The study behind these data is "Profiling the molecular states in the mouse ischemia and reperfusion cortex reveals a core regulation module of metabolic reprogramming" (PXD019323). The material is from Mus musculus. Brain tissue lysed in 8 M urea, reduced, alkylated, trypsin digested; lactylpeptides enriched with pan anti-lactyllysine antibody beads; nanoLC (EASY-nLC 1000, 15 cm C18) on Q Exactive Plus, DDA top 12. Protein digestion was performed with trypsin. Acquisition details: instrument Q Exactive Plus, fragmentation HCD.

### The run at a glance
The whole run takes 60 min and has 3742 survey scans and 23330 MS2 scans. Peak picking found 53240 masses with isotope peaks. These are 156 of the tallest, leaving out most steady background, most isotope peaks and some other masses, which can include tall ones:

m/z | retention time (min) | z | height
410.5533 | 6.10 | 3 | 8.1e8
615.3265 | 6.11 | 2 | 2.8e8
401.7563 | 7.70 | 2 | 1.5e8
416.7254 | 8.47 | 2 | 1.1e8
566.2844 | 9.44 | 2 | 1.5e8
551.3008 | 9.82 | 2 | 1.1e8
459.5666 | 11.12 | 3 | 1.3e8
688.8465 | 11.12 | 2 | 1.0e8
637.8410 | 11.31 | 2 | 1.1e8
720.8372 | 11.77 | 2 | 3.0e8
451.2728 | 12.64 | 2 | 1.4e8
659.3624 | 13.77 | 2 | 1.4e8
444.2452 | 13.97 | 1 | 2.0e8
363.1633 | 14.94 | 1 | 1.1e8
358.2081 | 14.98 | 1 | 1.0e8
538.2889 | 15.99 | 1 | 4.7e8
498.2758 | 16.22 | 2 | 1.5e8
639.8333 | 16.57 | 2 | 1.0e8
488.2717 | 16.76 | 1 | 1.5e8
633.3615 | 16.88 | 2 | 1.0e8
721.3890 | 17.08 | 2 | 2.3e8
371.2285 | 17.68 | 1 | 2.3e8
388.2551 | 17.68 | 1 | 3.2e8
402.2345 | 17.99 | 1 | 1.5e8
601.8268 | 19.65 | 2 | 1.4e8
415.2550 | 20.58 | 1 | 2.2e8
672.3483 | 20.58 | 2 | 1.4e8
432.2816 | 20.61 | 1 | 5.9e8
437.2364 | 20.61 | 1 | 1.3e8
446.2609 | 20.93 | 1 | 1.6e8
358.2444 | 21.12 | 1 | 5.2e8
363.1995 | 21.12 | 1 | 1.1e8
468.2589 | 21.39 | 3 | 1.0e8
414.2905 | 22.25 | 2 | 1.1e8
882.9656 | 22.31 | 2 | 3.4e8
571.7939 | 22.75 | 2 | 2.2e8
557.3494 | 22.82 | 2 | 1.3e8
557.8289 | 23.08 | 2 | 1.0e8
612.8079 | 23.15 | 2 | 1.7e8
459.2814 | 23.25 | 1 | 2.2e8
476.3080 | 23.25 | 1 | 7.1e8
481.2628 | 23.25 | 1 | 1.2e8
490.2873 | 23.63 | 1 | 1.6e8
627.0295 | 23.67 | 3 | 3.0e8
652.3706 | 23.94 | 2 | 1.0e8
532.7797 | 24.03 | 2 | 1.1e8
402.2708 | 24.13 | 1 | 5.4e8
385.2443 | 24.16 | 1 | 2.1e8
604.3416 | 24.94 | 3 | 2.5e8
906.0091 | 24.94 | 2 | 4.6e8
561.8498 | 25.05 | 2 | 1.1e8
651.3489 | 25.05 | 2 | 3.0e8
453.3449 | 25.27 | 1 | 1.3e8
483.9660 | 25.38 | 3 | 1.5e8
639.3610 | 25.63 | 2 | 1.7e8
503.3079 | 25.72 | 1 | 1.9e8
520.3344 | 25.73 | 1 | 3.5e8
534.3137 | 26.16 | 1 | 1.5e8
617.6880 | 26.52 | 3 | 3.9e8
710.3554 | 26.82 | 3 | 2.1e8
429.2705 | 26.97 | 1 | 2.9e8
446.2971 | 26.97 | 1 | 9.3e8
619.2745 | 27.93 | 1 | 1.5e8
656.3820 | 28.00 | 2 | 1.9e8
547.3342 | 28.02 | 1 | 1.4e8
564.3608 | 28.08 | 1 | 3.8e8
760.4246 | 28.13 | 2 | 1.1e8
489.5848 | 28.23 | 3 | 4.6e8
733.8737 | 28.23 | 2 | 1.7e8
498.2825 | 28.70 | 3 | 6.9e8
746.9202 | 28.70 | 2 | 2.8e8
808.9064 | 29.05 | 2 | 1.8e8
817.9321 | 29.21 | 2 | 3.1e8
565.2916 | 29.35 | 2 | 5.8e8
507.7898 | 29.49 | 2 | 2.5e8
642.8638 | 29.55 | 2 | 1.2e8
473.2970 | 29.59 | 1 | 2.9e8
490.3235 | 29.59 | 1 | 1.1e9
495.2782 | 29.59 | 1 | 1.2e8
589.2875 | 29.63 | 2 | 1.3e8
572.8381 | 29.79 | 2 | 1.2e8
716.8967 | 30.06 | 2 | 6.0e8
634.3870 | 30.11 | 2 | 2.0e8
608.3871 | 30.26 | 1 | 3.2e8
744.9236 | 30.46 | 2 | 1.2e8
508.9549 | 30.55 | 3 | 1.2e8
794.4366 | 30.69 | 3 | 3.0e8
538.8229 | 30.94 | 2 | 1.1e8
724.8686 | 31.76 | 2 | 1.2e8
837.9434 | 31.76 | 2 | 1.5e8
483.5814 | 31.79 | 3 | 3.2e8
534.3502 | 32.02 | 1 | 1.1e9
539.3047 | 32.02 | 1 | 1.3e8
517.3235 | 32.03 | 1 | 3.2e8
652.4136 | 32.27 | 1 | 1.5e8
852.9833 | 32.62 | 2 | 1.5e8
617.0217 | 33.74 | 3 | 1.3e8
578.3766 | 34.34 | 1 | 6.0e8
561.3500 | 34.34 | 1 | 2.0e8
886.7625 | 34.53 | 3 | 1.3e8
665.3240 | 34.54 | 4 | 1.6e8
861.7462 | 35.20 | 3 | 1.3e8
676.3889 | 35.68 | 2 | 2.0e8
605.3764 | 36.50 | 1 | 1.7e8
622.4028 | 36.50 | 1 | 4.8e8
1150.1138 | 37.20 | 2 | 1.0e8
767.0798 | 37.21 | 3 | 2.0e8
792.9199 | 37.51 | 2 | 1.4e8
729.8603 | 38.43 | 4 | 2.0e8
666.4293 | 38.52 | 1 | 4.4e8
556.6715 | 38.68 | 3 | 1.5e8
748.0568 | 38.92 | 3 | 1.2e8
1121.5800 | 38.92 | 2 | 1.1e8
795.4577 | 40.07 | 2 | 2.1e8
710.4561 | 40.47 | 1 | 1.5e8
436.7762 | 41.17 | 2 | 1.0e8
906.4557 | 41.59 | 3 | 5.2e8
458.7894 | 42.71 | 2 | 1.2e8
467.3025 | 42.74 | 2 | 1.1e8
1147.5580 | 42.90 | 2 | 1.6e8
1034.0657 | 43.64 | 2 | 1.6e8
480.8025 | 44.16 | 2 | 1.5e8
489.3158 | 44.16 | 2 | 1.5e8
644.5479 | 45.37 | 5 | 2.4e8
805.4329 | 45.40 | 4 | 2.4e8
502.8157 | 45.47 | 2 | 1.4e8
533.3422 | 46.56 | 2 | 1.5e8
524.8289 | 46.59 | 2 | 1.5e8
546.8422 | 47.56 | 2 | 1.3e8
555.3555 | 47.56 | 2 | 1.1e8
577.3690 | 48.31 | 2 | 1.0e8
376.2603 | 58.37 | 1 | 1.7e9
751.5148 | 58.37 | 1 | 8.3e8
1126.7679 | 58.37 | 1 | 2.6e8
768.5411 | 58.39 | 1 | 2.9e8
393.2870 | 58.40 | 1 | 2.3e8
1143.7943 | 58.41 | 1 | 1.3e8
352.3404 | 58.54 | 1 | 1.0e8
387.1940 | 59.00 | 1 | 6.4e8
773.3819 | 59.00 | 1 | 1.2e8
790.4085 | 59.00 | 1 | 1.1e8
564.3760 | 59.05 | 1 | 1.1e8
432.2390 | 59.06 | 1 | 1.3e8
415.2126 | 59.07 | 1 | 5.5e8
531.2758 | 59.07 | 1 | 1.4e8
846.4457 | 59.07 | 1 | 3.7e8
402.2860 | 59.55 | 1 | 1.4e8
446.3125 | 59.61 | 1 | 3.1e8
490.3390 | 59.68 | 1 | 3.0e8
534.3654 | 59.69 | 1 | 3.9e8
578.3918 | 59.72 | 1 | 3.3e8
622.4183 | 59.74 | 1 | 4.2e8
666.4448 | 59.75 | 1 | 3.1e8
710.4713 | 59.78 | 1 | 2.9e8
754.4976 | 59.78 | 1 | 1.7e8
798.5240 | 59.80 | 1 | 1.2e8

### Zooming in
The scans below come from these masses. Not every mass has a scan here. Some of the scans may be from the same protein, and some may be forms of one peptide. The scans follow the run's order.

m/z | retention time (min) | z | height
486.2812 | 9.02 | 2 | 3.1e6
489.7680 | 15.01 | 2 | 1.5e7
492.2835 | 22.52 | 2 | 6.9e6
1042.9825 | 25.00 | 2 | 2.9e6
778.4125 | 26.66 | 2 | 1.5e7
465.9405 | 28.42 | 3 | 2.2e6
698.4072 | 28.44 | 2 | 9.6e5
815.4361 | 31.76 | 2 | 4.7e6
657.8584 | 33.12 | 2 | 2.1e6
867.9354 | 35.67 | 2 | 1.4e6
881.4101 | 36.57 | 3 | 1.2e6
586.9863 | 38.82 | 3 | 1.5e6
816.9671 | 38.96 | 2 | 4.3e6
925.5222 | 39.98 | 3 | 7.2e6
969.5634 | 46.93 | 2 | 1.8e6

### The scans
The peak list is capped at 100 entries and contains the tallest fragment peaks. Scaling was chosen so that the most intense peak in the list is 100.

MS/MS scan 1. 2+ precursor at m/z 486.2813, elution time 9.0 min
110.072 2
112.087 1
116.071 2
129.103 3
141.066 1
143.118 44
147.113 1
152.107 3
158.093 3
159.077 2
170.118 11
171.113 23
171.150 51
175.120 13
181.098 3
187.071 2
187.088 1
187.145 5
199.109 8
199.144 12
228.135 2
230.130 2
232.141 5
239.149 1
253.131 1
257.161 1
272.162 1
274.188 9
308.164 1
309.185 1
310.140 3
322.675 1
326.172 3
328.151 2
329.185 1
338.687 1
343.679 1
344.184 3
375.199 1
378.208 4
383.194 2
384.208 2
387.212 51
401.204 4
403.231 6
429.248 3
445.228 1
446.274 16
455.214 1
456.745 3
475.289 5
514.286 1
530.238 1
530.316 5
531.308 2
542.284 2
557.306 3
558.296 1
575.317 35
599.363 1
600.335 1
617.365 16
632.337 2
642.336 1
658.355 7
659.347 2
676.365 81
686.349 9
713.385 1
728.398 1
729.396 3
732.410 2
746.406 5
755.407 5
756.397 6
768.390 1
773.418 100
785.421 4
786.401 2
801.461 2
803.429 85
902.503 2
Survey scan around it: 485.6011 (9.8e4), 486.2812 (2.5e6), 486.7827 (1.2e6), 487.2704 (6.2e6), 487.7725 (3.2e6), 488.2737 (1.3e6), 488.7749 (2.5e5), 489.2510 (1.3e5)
Peak identities: [(773.418, "y6"), (676.365, "y5"), (387.212, "y6^2+"), (171.150, "a2"), (575.317, "y4"), (171.113, "int PT-CO"), (446.274, "y3"), (175.120, "y1"), (199.144, "b2"), (199.109, "int PT"), (658.355, "y5-H2O"), (756.397, "y6-NH3"), (232.141, "y2"), (755.407, "y6-H2O"), (378.208, "y6-H2O^2+"), (401.204, "int EK(+86.04)G"), (557.306, "y4-H2O"), (344.184, "int EK(+86.04)"), (181.098, "int PT-H2O"), (326.172, "int EK(+86.04)-H2O"), (429.248, "y3-NH3"), (158.093, "y1-NH3"), (310.140, "int PTE-H2O"), (542.284, "int PTEK(+86.04)"), (328.151, "int PTE"), (383.194, "int EK(+86.04)G-H2O"), (445.228, "int TEK(+86.04)"), (338.687, "y5^2+"), (112.087, "Imm-R-NH3"), (272.162, "int K(+86.04)G")]
Candidate peptides: {"VVPTEK(+86.04)GR": "probable"}

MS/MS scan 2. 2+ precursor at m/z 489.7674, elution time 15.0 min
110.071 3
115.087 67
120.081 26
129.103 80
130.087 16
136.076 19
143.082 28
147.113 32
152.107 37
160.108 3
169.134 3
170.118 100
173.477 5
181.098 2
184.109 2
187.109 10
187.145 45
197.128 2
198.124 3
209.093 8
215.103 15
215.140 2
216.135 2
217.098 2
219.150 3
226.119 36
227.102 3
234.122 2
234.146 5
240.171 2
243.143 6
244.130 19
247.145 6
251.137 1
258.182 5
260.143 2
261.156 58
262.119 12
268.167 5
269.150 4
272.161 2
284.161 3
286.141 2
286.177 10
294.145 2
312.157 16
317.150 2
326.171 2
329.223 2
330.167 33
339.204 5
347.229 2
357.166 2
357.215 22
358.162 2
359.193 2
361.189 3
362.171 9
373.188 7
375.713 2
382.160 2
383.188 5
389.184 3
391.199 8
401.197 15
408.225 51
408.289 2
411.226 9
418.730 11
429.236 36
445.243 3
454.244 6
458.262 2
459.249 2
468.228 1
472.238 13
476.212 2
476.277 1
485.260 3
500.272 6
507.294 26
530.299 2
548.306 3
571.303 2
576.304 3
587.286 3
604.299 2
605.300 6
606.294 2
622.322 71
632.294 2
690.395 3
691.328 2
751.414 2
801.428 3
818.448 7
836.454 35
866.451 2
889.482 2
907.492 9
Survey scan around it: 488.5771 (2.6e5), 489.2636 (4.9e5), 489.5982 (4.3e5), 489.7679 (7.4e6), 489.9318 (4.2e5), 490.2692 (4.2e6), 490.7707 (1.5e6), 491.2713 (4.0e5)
Peak identities: [(129.103, "y1-H2O"), (622.322, "y5"), (115.087, "a2"), (261.156, "y2"), (408.225, "y3"), (429.236, "int K(+86.04)DV"), (836.454, "y6"), (330.167, "int K(+86.04)D"), (147.113, "y1"), (143.082, "b2"), (507.294, "y4"), (120.081, "Imm-F"), (357.215, "b3"), (244.130, "y2-NH3"), (130.087, "y1-NH3"), (215.103, "int DV"), (472.238, "b4"), (262.119, "int FN"), (418.730, "y6^2+"), (187.109, "int DV-CO"), (286.177, "int AK(+86.04)"), (907.492, "y7"), (362.171, "int DVF"), (391.199, "y3-NH3"), (818.448, "y6-H2O"), (605.300, "y5-NH3"), (247.145, "int VF"), (500.272, "int AK(+86.04)DV"), (339.204, "b3-H2O"), (258.182, "int AK(+86.04)-CO"), (576.304, "int K(+86.04)DVF"), (219.150, "int VF-CO"), (361.189, "int VFN"), (445.243, "y7-H2O^2+"), (889.482, "y7-H2O"), (476.212, "int DVFN"), (329.223, "a3"), (234.122, "int FN-CO")]
Candidate peptides: {"AAK(+86.04)DVFNK": "probable"}

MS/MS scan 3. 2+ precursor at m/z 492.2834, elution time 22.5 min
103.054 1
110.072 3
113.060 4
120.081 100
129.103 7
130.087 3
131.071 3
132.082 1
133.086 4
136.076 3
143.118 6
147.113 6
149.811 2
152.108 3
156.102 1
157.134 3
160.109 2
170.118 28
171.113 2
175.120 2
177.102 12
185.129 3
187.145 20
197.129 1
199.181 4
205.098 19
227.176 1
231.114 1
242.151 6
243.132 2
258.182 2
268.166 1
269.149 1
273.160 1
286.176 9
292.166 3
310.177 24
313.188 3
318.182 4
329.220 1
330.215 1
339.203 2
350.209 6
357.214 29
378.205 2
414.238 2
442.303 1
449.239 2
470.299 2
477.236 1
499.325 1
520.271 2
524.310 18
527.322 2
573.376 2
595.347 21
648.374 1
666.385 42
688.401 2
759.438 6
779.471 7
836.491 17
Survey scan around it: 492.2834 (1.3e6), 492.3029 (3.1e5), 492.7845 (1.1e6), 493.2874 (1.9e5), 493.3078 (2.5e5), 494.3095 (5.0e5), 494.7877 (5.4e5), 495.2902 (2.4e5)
Peak identities: [(120.081, "Imm-F"), (666.385, "y5"), (357.214, "int AAK(+86.04)"), (310.177, "y2"), (595.347, "y4"), (205.098, "b2"), (524.310, "y3"), (836.491, "y7"), (177.102, "a2"), (286.176, "int AK(+86.04)"), (779.471, "y6"), (129.103, "y1-H2O"), (147.113, "y1"), (350.209, "int K(+86.04)Y-CO"), (143.118, "int GI-CO"), (242.151, "int GIA"), (318.182, "b3"), (313.188, "int GIAA"), (185.129, "int IA"), (157.134, "int IA-CO"), (130.087, "y1-NH3"), (292.166, "y2-H2O"), (136.076, "Imm-Y"), (449.239, "int AK(+86.04)Y"), (171.113, "int GI"), (378.205, "int K(+86.04)Y"), (470.299, "int IAAK(+86.04)"), (258.182, "int AK(+86.04)-CO")]
Candidate peptides: {"FGIAAK(+86.04)YK": "probable"}

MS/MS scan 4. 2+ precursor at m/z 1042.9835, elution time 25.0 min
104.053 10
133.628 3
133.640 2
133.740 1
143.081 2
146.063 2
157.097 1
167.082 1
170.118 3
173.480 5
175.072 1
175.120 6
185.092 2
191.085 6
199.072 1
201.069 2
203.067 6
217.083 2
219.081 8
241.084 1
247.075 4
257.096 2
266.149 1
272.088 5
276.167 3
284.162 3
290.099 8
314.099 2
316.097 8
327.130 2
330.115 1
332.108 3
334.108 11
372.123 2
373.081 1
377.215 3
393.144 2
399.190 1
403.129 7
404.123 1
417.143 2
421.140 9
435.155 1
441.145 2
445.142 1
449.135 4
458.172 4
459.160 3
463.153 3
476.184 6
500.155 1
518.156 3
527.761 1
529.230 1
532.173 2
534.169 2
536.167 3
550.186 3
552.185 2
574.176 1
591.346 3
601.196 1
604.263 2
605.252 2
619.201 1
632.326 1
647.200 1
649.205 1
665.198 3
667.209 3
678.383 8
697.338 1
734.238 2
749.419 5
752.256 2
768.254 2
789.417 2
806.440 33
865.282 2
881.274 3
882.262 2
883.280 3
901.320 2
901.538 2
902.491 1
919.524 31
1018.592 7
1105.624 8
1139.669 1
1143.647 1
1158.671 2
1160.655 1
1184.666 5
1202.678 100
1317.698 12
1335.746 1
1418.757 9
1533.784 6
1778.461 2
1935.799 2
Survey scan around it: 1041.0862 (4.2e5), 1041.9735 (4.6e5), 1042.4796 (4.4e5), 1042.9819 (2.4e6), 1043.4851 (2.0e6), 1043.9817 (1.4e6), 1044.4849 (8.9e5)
Peak identities: [(1202.678, "y11"), (806.440, "y7"), (919.524, "y8"), (1317.698, "y12"), (334.108, "b3"), (104.053, "Imm-M"), (1418.757, "y13"), (421.140, "b4"), (678.383, "y5"), (316.097, "b3-H2O"), (290.099, "int SDS"), (219.081, "b2"), (1105.624, "y10"), (403.129, "b4-H2O"), (1018.592, "y9"), (1533.784, "y14"), (203.067, "int SD"), (191.085, "a2"), (175.120, "y1"), (1184.666, "y11-H2O"), (272.088, "int SDS-H2O"), (749.419, "y6"), (449.135, "int DSMD"), (247.075, "int MD"), (667.209, "b6"), (377.215, "y3"), (591.346, "y4"), (284.162, "int PSV"), (883.280, "b8"), (276.167, "y2"), (332.108, "int DTD"), (463.153, "int MDTD"), (534.169, "b5-H2O"), (314.099, "int DTD-H2O"), (552.185, "b5"), (789.417, "y7-NH3"), (201.069, "b2-H2O"), (393.144, "a4"), (185.092, "int PS"), (217.083, "int DT"), (768.254, "b7"), (266.149, "int PSV-H2O"), (157.097, "int PS-CO"), (167.082, "int PS-H2O"), (399.190, "int DPSV"), (199.072, "int DT-H2O"), (902.491, "y8-NH3"), (435.155, "int SMDT"), (175.072, "int SD-CO")]
Candidate peptides: {"MSDSMDTDPSVLGASK(+86.04)TTR": "probable"}

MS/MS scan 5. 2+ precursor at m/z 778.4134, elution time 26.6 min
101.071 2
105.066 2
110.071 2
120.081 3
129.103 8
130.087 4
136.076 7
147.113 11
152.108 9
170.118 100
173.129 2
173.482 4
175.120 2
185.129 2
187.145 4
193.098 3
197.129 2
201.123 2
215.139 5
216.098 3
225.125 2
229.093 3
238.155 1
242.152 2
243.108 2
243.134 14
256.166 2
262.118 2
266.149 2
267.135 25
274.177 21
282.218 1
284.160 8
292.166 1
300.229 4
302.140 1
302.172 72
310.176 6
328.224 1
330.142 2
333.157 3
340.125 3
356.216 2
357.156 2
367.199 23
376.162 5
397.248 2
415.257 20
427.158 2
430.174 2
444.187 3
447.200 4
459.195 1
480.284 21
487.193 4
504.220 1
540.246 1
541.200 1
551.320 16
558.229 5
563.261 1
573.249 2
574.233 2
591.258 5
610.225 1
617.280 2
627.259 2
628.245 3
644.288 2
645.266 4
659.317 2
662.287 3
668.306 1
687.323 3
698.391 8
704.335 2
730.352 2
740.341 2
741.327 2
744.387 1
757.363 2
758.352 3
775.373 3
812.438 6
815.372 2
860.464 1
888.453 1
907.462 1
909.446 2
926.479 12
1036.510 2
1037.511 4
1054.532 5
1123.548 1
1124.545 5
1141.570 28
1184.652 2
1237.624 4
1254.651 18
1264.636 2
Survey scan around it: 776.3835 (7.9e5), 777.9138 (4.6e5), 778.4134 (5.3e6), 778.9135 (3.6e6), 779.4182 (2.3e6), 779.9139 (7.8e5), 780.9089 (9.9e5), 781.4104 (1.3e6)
Peak identities: [(302.172, "b2"), (1141.570, "y10"), (367.199, "y3"), (274.177, "a2"), (480.284, "y4"), (415.257, "b3"), (1254.651, "y11"), (551.320, "y5"), (926.479, "y8"), (147.113, "y1"), (698.391, "y6"), (284.160, "b2-H2O"), (129.103, "y1-H2O"), (136.076, "Imm-Y"), (310.176, "y2"), (812.438, "y7"), (376.162, "int NNF"), (1054.532, "y9"), (1124.545, "y10-NH3"), (130.087, "y1-NH3"), (1037.511, "y9-NH3"), (447.200, "int NNFA"), (300.229, "int K(+86.04)L-CO"), (1237.624, "y11-NH3"), (120.081, "Imm-F"), (444.187, "int SQNN"), (229.093, "int NN"), (333.157, "int NFA"), (216.098, "int SQ"), (397.248, "b3-H2O"), (201.123, "int LS"), (909.446, "y8-NH3"), (242.152, "int ALG"), (173.129, "int LS-CO"), (243.108, "int QN"), (101.071, "Imm-Q"), (357.156, "int QNN"), (330.142, "int SQN"), (185.129, "int AL"), (262.118, "int NF"), (292.166, "y2-H2O"), (1123.548, "y10-H2O"), (504.220, "int QNNF"), (744.387, "b6"), (328.224, "int K(+86.04)L")]
Candidate peptides: {"SK(+86.04)LSQNNFALGYK": "probable"}

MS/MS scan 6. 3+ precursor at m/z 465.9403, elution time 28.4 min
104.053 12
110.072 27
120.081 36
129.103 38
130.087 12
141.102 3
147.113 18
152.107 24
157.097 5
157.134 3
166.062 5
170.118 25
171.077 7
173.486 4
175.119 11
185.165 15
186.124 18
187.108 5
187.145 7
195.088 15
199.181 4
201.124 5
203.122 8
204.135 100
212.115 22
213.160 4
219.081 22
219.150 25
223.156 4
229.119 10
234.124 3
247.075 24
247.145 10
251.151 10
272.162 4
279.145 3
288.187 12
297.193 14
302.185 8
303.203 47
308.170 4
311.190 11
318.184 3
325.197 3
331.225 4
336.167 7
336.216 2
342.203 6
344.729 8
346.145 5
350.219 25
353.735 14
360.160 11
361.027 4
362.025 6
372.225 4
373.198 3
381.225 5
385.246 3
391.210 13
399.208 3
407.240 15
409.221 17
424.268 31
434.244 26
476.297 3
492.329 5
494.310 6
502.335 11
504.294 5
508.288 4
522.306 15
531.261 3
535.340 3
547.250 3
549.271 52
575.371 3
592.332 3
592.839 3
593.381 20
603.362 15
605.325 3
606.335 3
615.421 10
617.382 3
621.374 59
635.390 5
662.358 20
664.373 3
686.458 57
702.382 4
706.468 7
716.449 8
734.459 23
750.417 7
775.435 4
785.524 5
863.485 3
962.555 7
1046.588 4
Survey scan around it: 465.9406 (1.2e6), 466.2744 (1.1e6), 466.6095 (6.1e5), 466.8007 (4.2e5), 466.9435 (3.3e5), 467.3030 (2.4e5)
Peak identities: [(204.135, "y2"), (621.374, "b5"), (549.271, "y5"), (303.203, "y3"), (129.103, "y1-H2O"), (110.072, "Imm-H"), (434.244, "y4"), (350.219, "b3"), (152.107, "y3^2+"), (247.075, "int DM"), (734.459, "b6"), (219.081, "int DM-CO"), (662.358, "y6"), (593.381, "a5"), (186.124, "y2-H2O"), (147.113, "y1"), (409.221, "int HGK(+86.04)"), (603.362, "b5-H2O"), (522.306, "int IHGK(+86.04)"), (195.088, "int HG"), (407.240, "b4"), (185.165, "a2"), (104.053, "Imm-M"), (130.087, "y1-NH3"), (311.190, "b5^2+"), (360.160, "int LDM"), (229.119, "int LD"), (251.151, "int IH"), (716.449, "b6-H2O"), (302.185, "b5-H2O^2+"), (706.468, "a6"), (342.203, "int LLD"), (157.097, "int VG"), (187.108, "y2-NH3"), (201.124, "int LD-CO"), (346.145, "int DMV"), (272.162, "int GK(+86.04)"), (775.435, "y7"), (1046.588, "y9"), (223.156, "int IH-CO"), (308.170, "int IHG"), (213.160, "b2"), (531.261, "y5-H2O"), (592.839, "y10^2+ isotope"), (592.332, "y10^2+"), (385.246, "int GK(+86.04)L")]
Candidate peptides: {"VIHGK(+86.04)LLDMVGK": "probable"}

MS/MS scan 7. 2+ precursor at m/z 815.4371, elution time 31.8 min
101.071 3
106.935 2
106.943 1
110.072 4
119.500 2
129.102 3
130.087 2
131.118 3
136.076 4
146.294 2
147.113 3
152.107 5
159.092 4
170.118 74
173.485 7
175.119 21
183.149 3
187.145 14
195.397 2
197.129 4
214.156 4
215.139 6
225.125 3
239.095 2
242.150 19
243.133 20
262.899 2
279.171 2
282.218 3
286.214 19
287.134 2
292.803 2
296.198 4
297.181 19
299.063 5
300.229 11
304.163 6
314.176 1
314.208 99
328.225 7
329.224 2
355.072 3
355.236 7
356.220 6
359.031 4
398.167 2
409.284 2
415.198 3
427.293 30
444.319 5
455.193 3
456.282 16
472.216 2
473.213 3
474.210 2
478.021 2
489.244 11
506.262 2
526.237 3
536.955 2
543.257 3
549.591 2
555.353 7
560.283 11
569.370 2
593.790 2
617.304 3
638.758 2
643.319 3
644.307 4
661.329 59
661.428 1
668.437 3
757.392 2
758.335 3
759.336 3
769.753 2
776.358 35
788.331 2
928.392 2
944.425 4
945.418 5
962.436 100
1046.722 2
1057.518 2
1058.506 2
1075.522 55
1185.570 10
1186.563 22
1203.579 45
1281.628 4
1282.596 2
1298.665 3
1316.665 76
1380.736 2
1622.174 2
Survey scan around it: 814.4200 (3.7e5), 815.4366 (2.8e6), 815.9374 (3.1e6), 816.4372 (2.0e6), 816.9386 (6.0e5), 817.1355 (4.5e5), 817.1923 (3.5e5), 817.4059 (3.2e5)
Peak identities: [(962.436, "y8"), (314.208, "b2"), (1316.665, "y11"), (661.329, "y6"), (1075.522, "y9"), (1203.579, "y10"), (776.358, "y7"), (427.293, "b3"), (1186.563, "y10-NH3"), (175.119, "y1"), (286.214, "a2"), (242.150, "int LQ"), (297.181, "b2-NH3"), (456.282, "int K(+86.04)LQ"), (560.283, "y5"), (300.229, "int K(+86.04)L-CO"), (489.244, "y4"), (1185.570, "y10-H2O"), (328.225, "int K(+86.04)L"), (355.236, "int LQI"), (555.353, "b4"), (304.163, "y2"), (945.418, "y8-NH3"), (296.198, "b2-H2O"), (159.092, "Imm-W"), (214.156, "int LQ-CO"), (644.307, "y6-NH3"), (944.425, "y8-H2O"), (643.319, "y6-H2O"), (473.213, "y8-NH3^2+"), (668.437, "b5"), (759.336, "y7-NH3"), (543.257, "y5-NH3"), (1298.665, "y11-H2O"), (101.071, "Imm-Q"), (415.198, "y3-NH3"), (569.370, "int K(+86.04)LQI"), (757.392, "y12-NH3^2+"), (472.216, "y4-NH3"), (409.284, "b3-H2O"), (1057.518, "y9-H2O"), (287.134, "y2-NH3")]
Candidate peptides: {"VK(+86.04)LQIWDTAGQER": "probable"}

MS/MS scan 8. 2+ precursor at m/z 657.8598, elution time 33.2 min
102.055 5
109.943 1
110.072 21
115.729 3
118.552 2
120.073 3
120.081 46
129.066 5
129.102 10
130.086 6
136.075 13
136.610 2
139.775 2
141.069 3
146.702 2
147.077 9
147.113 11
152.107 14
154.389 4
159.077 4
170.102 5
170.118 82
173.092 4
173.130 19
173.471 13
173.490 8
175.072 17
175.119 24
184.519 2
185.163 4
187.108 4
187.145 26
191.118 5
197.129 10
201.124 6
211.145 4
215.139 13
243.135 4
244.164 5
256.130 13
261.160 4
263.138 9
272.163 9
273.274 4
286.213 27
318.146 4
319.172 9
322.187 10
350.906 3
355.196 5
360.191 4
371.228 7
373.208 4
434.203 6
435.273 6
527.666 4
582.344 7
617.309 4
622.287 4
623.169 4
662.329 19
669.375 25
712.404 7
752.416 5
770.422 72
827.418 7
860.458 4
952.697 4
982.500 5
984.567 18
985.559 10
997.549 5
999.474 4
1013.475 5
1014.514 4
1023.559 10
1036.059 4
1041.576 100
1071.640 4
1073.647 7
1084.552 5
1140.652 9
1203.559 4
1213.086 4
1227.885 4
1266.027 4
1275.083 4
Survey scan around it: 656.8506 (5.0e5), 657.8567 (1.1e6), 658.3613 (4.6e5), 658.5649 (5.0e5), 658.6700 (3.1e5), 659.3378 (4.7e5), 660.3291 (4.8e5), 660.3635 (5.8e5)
Peak identities: [(1041.576, "y8"), (770.422, "y6"), (120.081, "Imm-F"), (669.375, "y5"), (175.119, "y1"), (175.072, "b2"), (256.130, "b3-H2O"), (1023.559, "y8-H2O"), (322.187, "y2"), (272.163, "int GK(+86.04)"), (147.077, "a2"), (1140.652, "y9"), (371.228, "int VGK(+86.04)"), (582.344, "y4"), (435.273, "y3"), (752.416, "y6-H2O"), (261.160, "int FL"), (187.108, "int SV"), (373.208, "int GK(+86.04)T")]
Candidate peptides: {"SSVGK(+86.04)TSFLFR": "probable"}

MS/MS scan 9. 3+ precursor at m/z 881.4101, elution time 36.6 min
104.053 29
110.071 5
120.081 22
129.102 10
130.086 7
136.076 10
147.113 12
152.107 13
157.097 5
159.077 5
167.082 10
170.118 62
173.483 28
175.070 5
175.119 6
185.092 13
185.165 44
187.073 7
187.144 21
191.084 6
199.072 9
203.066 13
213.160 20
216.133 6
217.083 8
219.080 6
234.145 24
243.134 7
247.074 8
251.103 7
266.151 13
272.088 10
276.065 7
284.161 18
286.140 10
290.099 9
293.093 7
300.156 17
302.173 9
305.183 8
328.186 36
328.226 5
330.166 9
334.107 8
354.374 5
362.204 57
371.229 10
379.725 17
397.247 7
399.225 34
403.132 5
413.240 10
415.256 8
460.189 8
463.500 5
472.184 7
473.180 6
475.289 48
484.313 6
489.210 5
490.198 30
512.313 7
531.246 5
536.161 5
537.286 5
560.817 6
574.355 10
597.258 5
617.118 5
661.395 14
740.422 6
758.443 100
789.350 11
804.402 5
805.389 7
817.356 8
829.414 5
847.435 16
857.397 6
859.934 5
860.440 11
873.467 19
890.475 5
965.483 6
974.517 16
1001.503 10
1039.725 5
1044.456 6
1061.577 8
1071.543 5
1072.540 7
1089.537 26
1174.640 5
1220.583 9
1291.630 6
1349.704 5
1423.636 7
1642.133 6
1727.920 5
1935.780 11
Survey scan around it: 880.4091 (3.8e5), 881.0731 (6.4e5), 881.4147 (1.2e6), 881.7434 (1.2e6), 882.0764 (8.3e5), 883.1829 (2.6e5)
Peak identities: [(758.443, "y8"), (362.204, "y4"), (475.289, "y5"), (185.165, "a2"), (328.186, "b3"), (399.225, "b4"), (490.198, "int C(+57.02)DK(+86.04)"), (104.053, "Imm-M"), (1089.537, "y11"), (234.145, "y2"), (213.160, "b2"), (873.467, "y9"), (284.161, "int PSV"), (379.725, "y8^2+"), (300.156, "int DAI"), (974.517, "y10"), (661.395, "y7"), (185.092, "int PS"), (203.066, "int SD"), (266.151, "int PSV-H2O"), (147.113, "y1"), (574.355, "y6"), (1001.503, "b8"), (272.088, "int SDS-H2O"), (129.102, "y1-H2O"), (167.082, "int PS-H2O"), (371.229, "a4"), (286.140, "int VDA"), (290.099, "int SDS"), (330.166, "int DK(+86.04)"), (302.173, "int DK(+86.04)-CO"), (1220.583, "y12"), (199.072, "int DT-H2O"), (334.107, "int MSD"), (247.074, "int MD"), (305.183, "y3"), (217.083, "int DT"), (460.189, "int DAIC(+57.02)"), (512.313, "b5"), (276.065, "int C(+57.02)D"), (130.086, "y1-NH3"), (187.073, "int DA"), (397.247, "int PSVL"), (1072.540, "y11-H2O isotope"), (219.080, "int MS"), (484.313, "a5"), (191.084, "int MS-CO"), (216.133, "y2-H2O"), (159.077, "int AS"), (157.097, "int PS-CO"), (1071.543, "y11-H2O"), (175.070, "int SD-CO")]
Candidate peptides: {"LVDAIC(+57.02)DK(+86.04)MSDSMDTDPSVLGASK selected as M+1": "probable"}

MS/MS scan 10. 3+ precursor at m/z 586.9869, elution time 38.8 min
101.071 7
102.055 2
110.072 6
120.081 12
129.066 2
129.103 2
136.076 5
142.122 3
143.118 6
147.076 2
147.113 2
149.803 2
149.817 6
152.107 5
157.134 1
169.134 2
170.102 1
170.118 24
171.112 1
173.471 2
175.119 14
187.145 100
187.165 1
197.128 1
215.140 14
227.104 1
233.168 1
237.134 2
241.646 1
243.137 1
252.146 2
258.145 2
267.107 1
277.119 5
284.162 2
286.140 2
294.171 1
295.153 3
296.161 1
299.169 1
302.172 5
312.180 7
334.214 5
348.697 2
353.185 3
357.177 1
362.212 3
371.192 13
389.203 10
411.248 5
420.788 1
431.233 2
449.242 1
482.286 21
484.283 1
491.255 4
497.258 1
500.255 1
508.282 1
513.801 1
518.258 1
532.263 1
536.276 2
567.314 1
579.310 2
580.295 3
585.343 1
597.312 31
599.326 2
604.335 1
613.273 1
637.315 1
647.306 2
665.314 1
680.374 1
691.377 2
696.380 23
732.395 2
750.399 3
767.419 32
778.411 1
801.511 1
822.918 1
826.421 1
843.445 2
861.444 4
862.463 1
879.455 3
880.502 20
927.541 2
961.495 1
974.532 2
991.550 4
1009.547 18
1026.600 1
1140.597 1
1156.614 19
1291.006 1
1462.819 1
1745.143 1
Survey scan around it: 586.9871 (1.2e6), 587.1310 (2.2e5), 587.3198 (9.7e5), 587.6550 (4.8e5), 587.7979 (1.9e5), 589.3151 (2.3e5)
Peak identities: [(187.145, "a2"), (767.419, "y7"), (597.312, "y5"), (696.380, "y6"), (482.286, "y4"), (880.502, "y8"), (1156.614, "y10"), (1009.547, "y9"), (175.119, "y1"), (215.140, "b2"), (371.192, "b4-H2O"), (120.081, "Imm-F"), (389.203, "b4"), (312.180, "y2"), (143.118, "int AV-CO"), (110.072, "Imm-H"), (411.248, "y3"), (277.119, "int FE"), (302.172, "b3"), (334.214, "int K(+86.04)F-CO"), (491.255, "int K(+86.04)FE"), (861.444, "b7-H2O"), (295.153, "y2-NH3"), (362.212, "int K(+86.04)F"), (750.399, "b6"), (879.455, "b7"), (284.162, "b3-H2O"), (536.276, "int SSK(+86.04)F"), (732.395, "b6-H2O"), (431.233, "int SK(+86.04)F-H2O"), (348.697, "y6^2+"), (286.140, "int AVD"), (102.055, "Imm-E"), (237.134, "int VH"), (357.177, "int AVDA"), (241.646, "y4^2+"), (604.335, "int K(+86.04)FEL"), (171.112, "int AV"), (197.128, "b2-H2O"), (449.242, "int SK(+86.04)F")]
Candidate peptides: {"TLSSK(+86.04)FELAVDAVHR": "probable"}

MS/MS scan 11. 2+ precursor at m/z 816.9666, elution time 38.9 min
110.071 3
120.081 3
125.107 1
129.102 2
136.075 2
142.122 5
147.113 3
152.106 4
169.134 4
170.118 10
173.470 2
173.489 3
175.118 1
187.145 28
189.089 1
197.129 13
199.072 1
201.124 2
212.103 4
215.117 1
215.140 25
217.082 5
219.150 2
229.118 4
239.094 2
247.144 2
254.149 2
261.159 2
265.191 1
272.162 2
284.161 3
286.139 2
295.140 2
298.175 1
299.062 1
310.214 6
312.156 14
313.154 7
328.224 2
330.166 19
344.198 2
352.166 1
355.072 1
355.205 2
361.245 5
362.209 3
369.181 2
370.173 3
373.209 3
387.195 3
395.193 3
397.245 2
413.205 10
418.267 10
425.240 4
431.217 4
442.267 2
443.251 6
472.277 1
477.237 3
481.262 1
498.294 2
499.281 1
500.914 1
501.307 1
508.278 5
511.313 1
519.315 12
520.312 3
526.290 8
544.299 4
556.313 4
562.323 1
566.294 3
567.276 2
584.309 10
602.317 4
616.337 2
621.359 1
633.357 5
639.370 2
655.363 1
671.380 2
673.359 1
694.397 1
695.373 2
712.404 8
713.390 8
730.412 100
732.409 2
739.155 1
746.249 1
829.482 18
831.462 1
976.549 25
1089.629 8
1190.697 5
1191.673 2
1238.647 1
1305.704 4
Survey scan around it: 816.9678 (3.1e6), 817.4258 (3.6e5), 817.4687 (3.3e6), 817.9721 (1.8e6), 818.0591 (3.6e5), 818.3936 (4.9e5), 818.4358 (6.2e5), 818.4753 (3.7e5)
Peak identities: [(730.412, "y6"), (187.145, "a2"), (976.549, "y8"), (215.140, "b2"), (330.166, "int TLD"), (829.482, "y7"), (312.156, "int TLD-H2O"), (197.129, "b2-H2O"), (519.315, "y4"), (418.267, "y3"), (584.309, "int PNTGK(+86.04)"), (712.404, "y6-H2O"), (713.390, "y6-NH3"), (526.290, "b5-H2O"), (1089.629, "y9"), (313.154, "int PNT"), (310.214, "b3-H2O"), (443.251, "b4"), (361.245, "y2"), (217.082, "int DT"), (633.357, "y5"), (544.299, "b5"), (1305.704, "y11"), (229.118, "int LD"), (431.217, "int TLDT"), (425.240, "b4-H2O"), (212.103, "int PN"), (370.173, "int PNTG"), (120.081, "Imm-F"), (477.237, "int DTIF"), (362.209, "int TIF"), (373.209, "int TGK(+86.04)"), (147.113, "y1"), (129.102, "y1-H2O"), (328.224, "b3"), (219.150, "int FV-CO"), (201.124, "int LD-CO"), (247.144, "int FV"), (639.370, "b6-H2O"), (261.159, "int IF"), (616.337, "y5-NH3"), (344.198, "int FVP"), (295.140, "int PNT-H2O"), (272.162, "int GK(+86.04)"), (199.072, "int DT-H2O"), (501.307, "y4-H2O"), (189.089, "int DT-CO")]
Candidate peptides: {"LTLDTIFVPNTGK(+86.04)K": "probable"}

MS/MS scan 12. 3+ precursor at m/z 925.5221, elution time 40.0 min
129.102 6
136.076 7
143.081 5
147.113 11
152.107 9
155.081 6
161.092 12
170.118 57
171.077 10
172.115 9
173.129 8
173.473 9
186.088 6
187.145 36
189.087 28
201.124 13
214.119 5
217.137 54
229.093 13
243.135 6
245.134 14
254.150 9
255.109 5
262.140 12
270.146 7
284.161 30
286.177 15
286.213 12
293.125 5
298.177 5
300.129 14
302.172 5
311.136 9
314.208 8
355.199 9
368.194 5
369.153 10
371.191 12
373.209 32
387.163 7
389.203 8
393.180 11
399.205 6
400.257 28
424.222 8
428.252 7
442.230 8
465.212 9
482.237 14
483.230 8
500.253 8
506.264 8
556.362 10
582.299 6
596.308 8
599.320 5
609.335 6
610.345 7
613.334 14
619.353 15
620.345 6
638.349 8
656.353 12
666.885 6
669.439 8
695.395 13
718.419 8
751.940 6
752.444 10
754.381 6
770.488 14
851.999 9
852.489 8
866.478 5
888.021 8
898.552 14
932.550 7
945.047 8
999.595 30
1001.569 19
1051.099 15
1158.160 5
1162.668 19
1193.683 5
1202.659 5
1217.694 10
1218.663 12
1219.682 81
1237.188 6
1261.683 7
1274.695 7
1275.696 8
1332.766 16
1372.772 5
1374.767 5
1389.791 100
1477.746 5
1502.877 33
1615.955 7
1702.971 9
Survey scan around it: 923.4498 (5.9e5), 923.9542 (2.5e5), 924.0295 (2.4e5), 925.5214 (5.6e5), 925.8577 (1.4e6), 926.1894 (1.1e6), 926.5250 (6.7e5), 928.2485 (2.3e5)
Peak identities: [(1389.791, "y13"), (1219.682, "y11"), (1502.877, "y14"), (373.209, "int SAK(+86.04)"), (999.595, "y9"), (284.161, "b3-H2O"), (189.087, "b2"), (400.257, "y4"), (1001.569, "y19^2+"), (1162.668, "y10"), (1332.766, "y12"), (286.177, "y3-NH3"), (1051.099, "y20^2+"), (300.129, "int NNA"), (770.488, "y7"), (898.552, "y8"), (201.124, "int SL"), (695.395, "y13^2+"), (229.093, "int NN"), (161.092, "a2"), (371.191, "b4-H2O"), (286.213, "int K(+86.04)V-CO"), (656.353, "b6-H2O"), (393.180, "int YTQ"), (147.113, "y1"), (171.077, "b2-H2O"), (752.444, "y14^2+ isotope"), (556.362, "y5"), (355.199, "int SAK(+86.04)-H2O"), (1702.971, "y16"), (254.150, "int PGV"), (851.999, "y16^2+"), (152.107, "y3^2+"), (173.129, "int SL-CO"), (389.203, "b4"), (442.230, "b5-H2O"), (314.208, "int K(+86.04)V"), (669.439, "y6"), (610.345, "y11^2+"), (428.252, "int K(+86.04)VN"), (1615.955, "y15"), (387.163, "int NNAS"), (136.076, "Imm-Y"), (751.940, "y14^2+"), (1237.188, "y23^2+"), (129.102, "y1-H2O"), (155.081, "int PG"), (186.088, "int NA"), (666.885, "y12^2+"), (214.119, "int VN"), (1372.772, "y13-NH3"), (1158.160, "y21^2+"), (302.172, "b3"), (1193.683, "y22^2+"), (1202.659, "y11-NH3")]
Candidate peptides: {"TSLSAK(+86.04)VNNASLIGLGYTQTLRPGVK": "probable"}

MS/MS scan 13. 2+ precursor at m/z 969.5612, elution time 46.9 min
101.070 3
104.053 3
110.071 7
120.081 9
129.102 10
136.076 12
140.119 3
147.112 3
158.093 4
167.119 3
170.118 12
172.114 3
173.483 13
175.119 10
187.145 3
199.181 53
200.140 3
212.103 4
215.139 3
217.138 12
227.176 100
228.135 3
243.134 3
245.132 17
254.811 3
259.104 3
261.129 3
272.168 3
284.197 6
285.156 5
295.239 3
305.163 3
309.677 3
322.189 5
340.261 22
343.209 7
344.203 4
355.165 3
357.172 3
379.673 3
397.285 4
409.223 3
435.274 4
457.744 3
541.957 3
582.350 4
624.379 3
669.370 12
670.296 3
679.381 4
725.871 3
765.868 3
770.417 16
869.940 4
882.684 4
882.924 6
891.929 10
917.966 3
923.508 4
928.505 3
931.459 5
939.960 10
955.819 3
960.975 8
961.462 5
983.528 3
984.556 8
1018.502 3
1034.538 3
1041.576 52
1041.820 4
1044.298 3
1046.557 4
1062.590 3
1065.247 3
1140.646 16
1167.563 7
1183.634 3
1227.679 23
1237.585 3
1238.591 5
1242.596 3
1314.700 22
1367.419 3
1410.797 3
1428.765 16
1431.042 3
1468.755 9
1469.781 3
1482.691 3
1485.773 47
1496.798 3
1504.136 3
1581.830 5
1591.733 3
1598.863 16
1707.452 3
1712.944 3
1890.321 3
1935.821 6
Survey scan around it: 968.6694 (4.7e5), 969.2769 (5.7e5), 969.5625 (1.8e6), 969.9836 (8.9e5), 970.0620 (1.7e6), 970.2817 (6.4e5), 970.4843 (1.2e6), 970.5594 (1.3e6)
Peak identities: [(227.176, "b2"), (199.181, "a2"), (1041.576, "y8"), (1485.773, "y13"), (1227.679, "y10"), (340.261, "b3"), (1314.700, "y11"), (770.417, "y6"), (1140.646, "y9"), (1598.863, "y14"), (1428.765, "y12"), (669.370, "y5"), (175.119, "y1"), (1468.755, "y13-NH3"), (120.081, "Imm-F"), (984.556, "y7"), (284.197, "int IIG"), (322.189, "y2"), (285.156, "int IGN"), (1581.830, "y14-NH3"), (397.285, "int LIIG"), (435.274, "y3"), (158.093, "y1-NH3"), (305.163, "y2-NH3"), (259.104, "int GNS")]
Candidate peptides: {"LLIIGNSSVGK(+86.04)TSFLFR": "outside chance", "ILIIGNSSVGK(+86.04)TSFLFR": "outside chance", "LLLIGNSSVGK(+86.04)TSFLFR": "outside chance"}
Leucine and isoleucine cannot be told apart here.

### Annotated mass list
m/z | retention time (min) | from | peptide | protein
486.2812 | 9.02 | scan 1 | VVPTEK(+86.04)GR | Rab3b
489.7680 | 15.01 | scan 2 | AAK(+86.04)DVFNK | Vdac3
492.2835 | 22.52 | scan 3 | FGIAAK(+86.04)YK | Vdac3
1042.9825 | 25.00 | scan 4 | MSDSMDTDPSVLGASK(+86.04)TTR | Rab3b
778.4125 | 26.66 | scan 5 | SK(+86.04)LSQNNFALGYK | Vdac3
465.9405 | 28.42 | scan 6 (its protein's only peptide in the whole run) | VIHGK(+86.04)LLDMVGK | Rheb (rests on one peptide)
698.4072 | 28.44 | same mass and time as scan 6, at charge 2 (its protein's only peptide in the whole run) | VIHGK(+86.04)LLDMVGK | Rheb (rests on one peptide)
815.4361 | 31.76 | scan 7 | VK(+86.04)LQIWDTAGQER | Rab3b (or a close relative)
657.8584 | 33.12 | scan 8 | SSVGK(+86.04)TSFLFR | Rab3b (or a close relative)
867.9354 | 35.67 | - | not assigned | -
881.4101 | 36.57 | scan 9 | LVDAIC(+57.02)DK(+86.04)MSDSMDTDPSVLGASK selected as M+1 | Rab3b
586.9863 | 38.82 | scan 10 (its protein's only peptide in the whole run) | TLSSK(+86.04)FELAVDAVHR | Atxn2l (rests on one peptide)
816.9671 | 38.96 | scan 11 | LTLDTIFVPNTGK(+86.04)K | Vdac3
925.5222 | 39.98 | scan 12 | TSLSAK(+86.04)VNNASLIGLGYTQTLRPGVK | Vdac3
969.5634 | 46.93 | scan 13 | LLIIGNSSVGK(+86.04)TSFLFR (I or L uncertain) | Rab3b (or a close relative)

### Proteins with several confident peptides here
- Scans 1, 4, 7, 8, 9 and 13: 6 peptides of Ras-related protein Rab-3B (Rab3b, Q9CZT8). These scans cover residues 25-41, 71-83, 144-151 and 179-205 of its 219 residues. 3 of the peptides could also come from a close relative.
- Scans 2, 3, 5, 11 and 12: 5 peptides of Non-selective voltage-gated ion channel VDAC3 (Vdac3, Q60931). These scans cover residues 13-20, 97-110, 162-174, 219-226 and 231-256 of its 283 residues.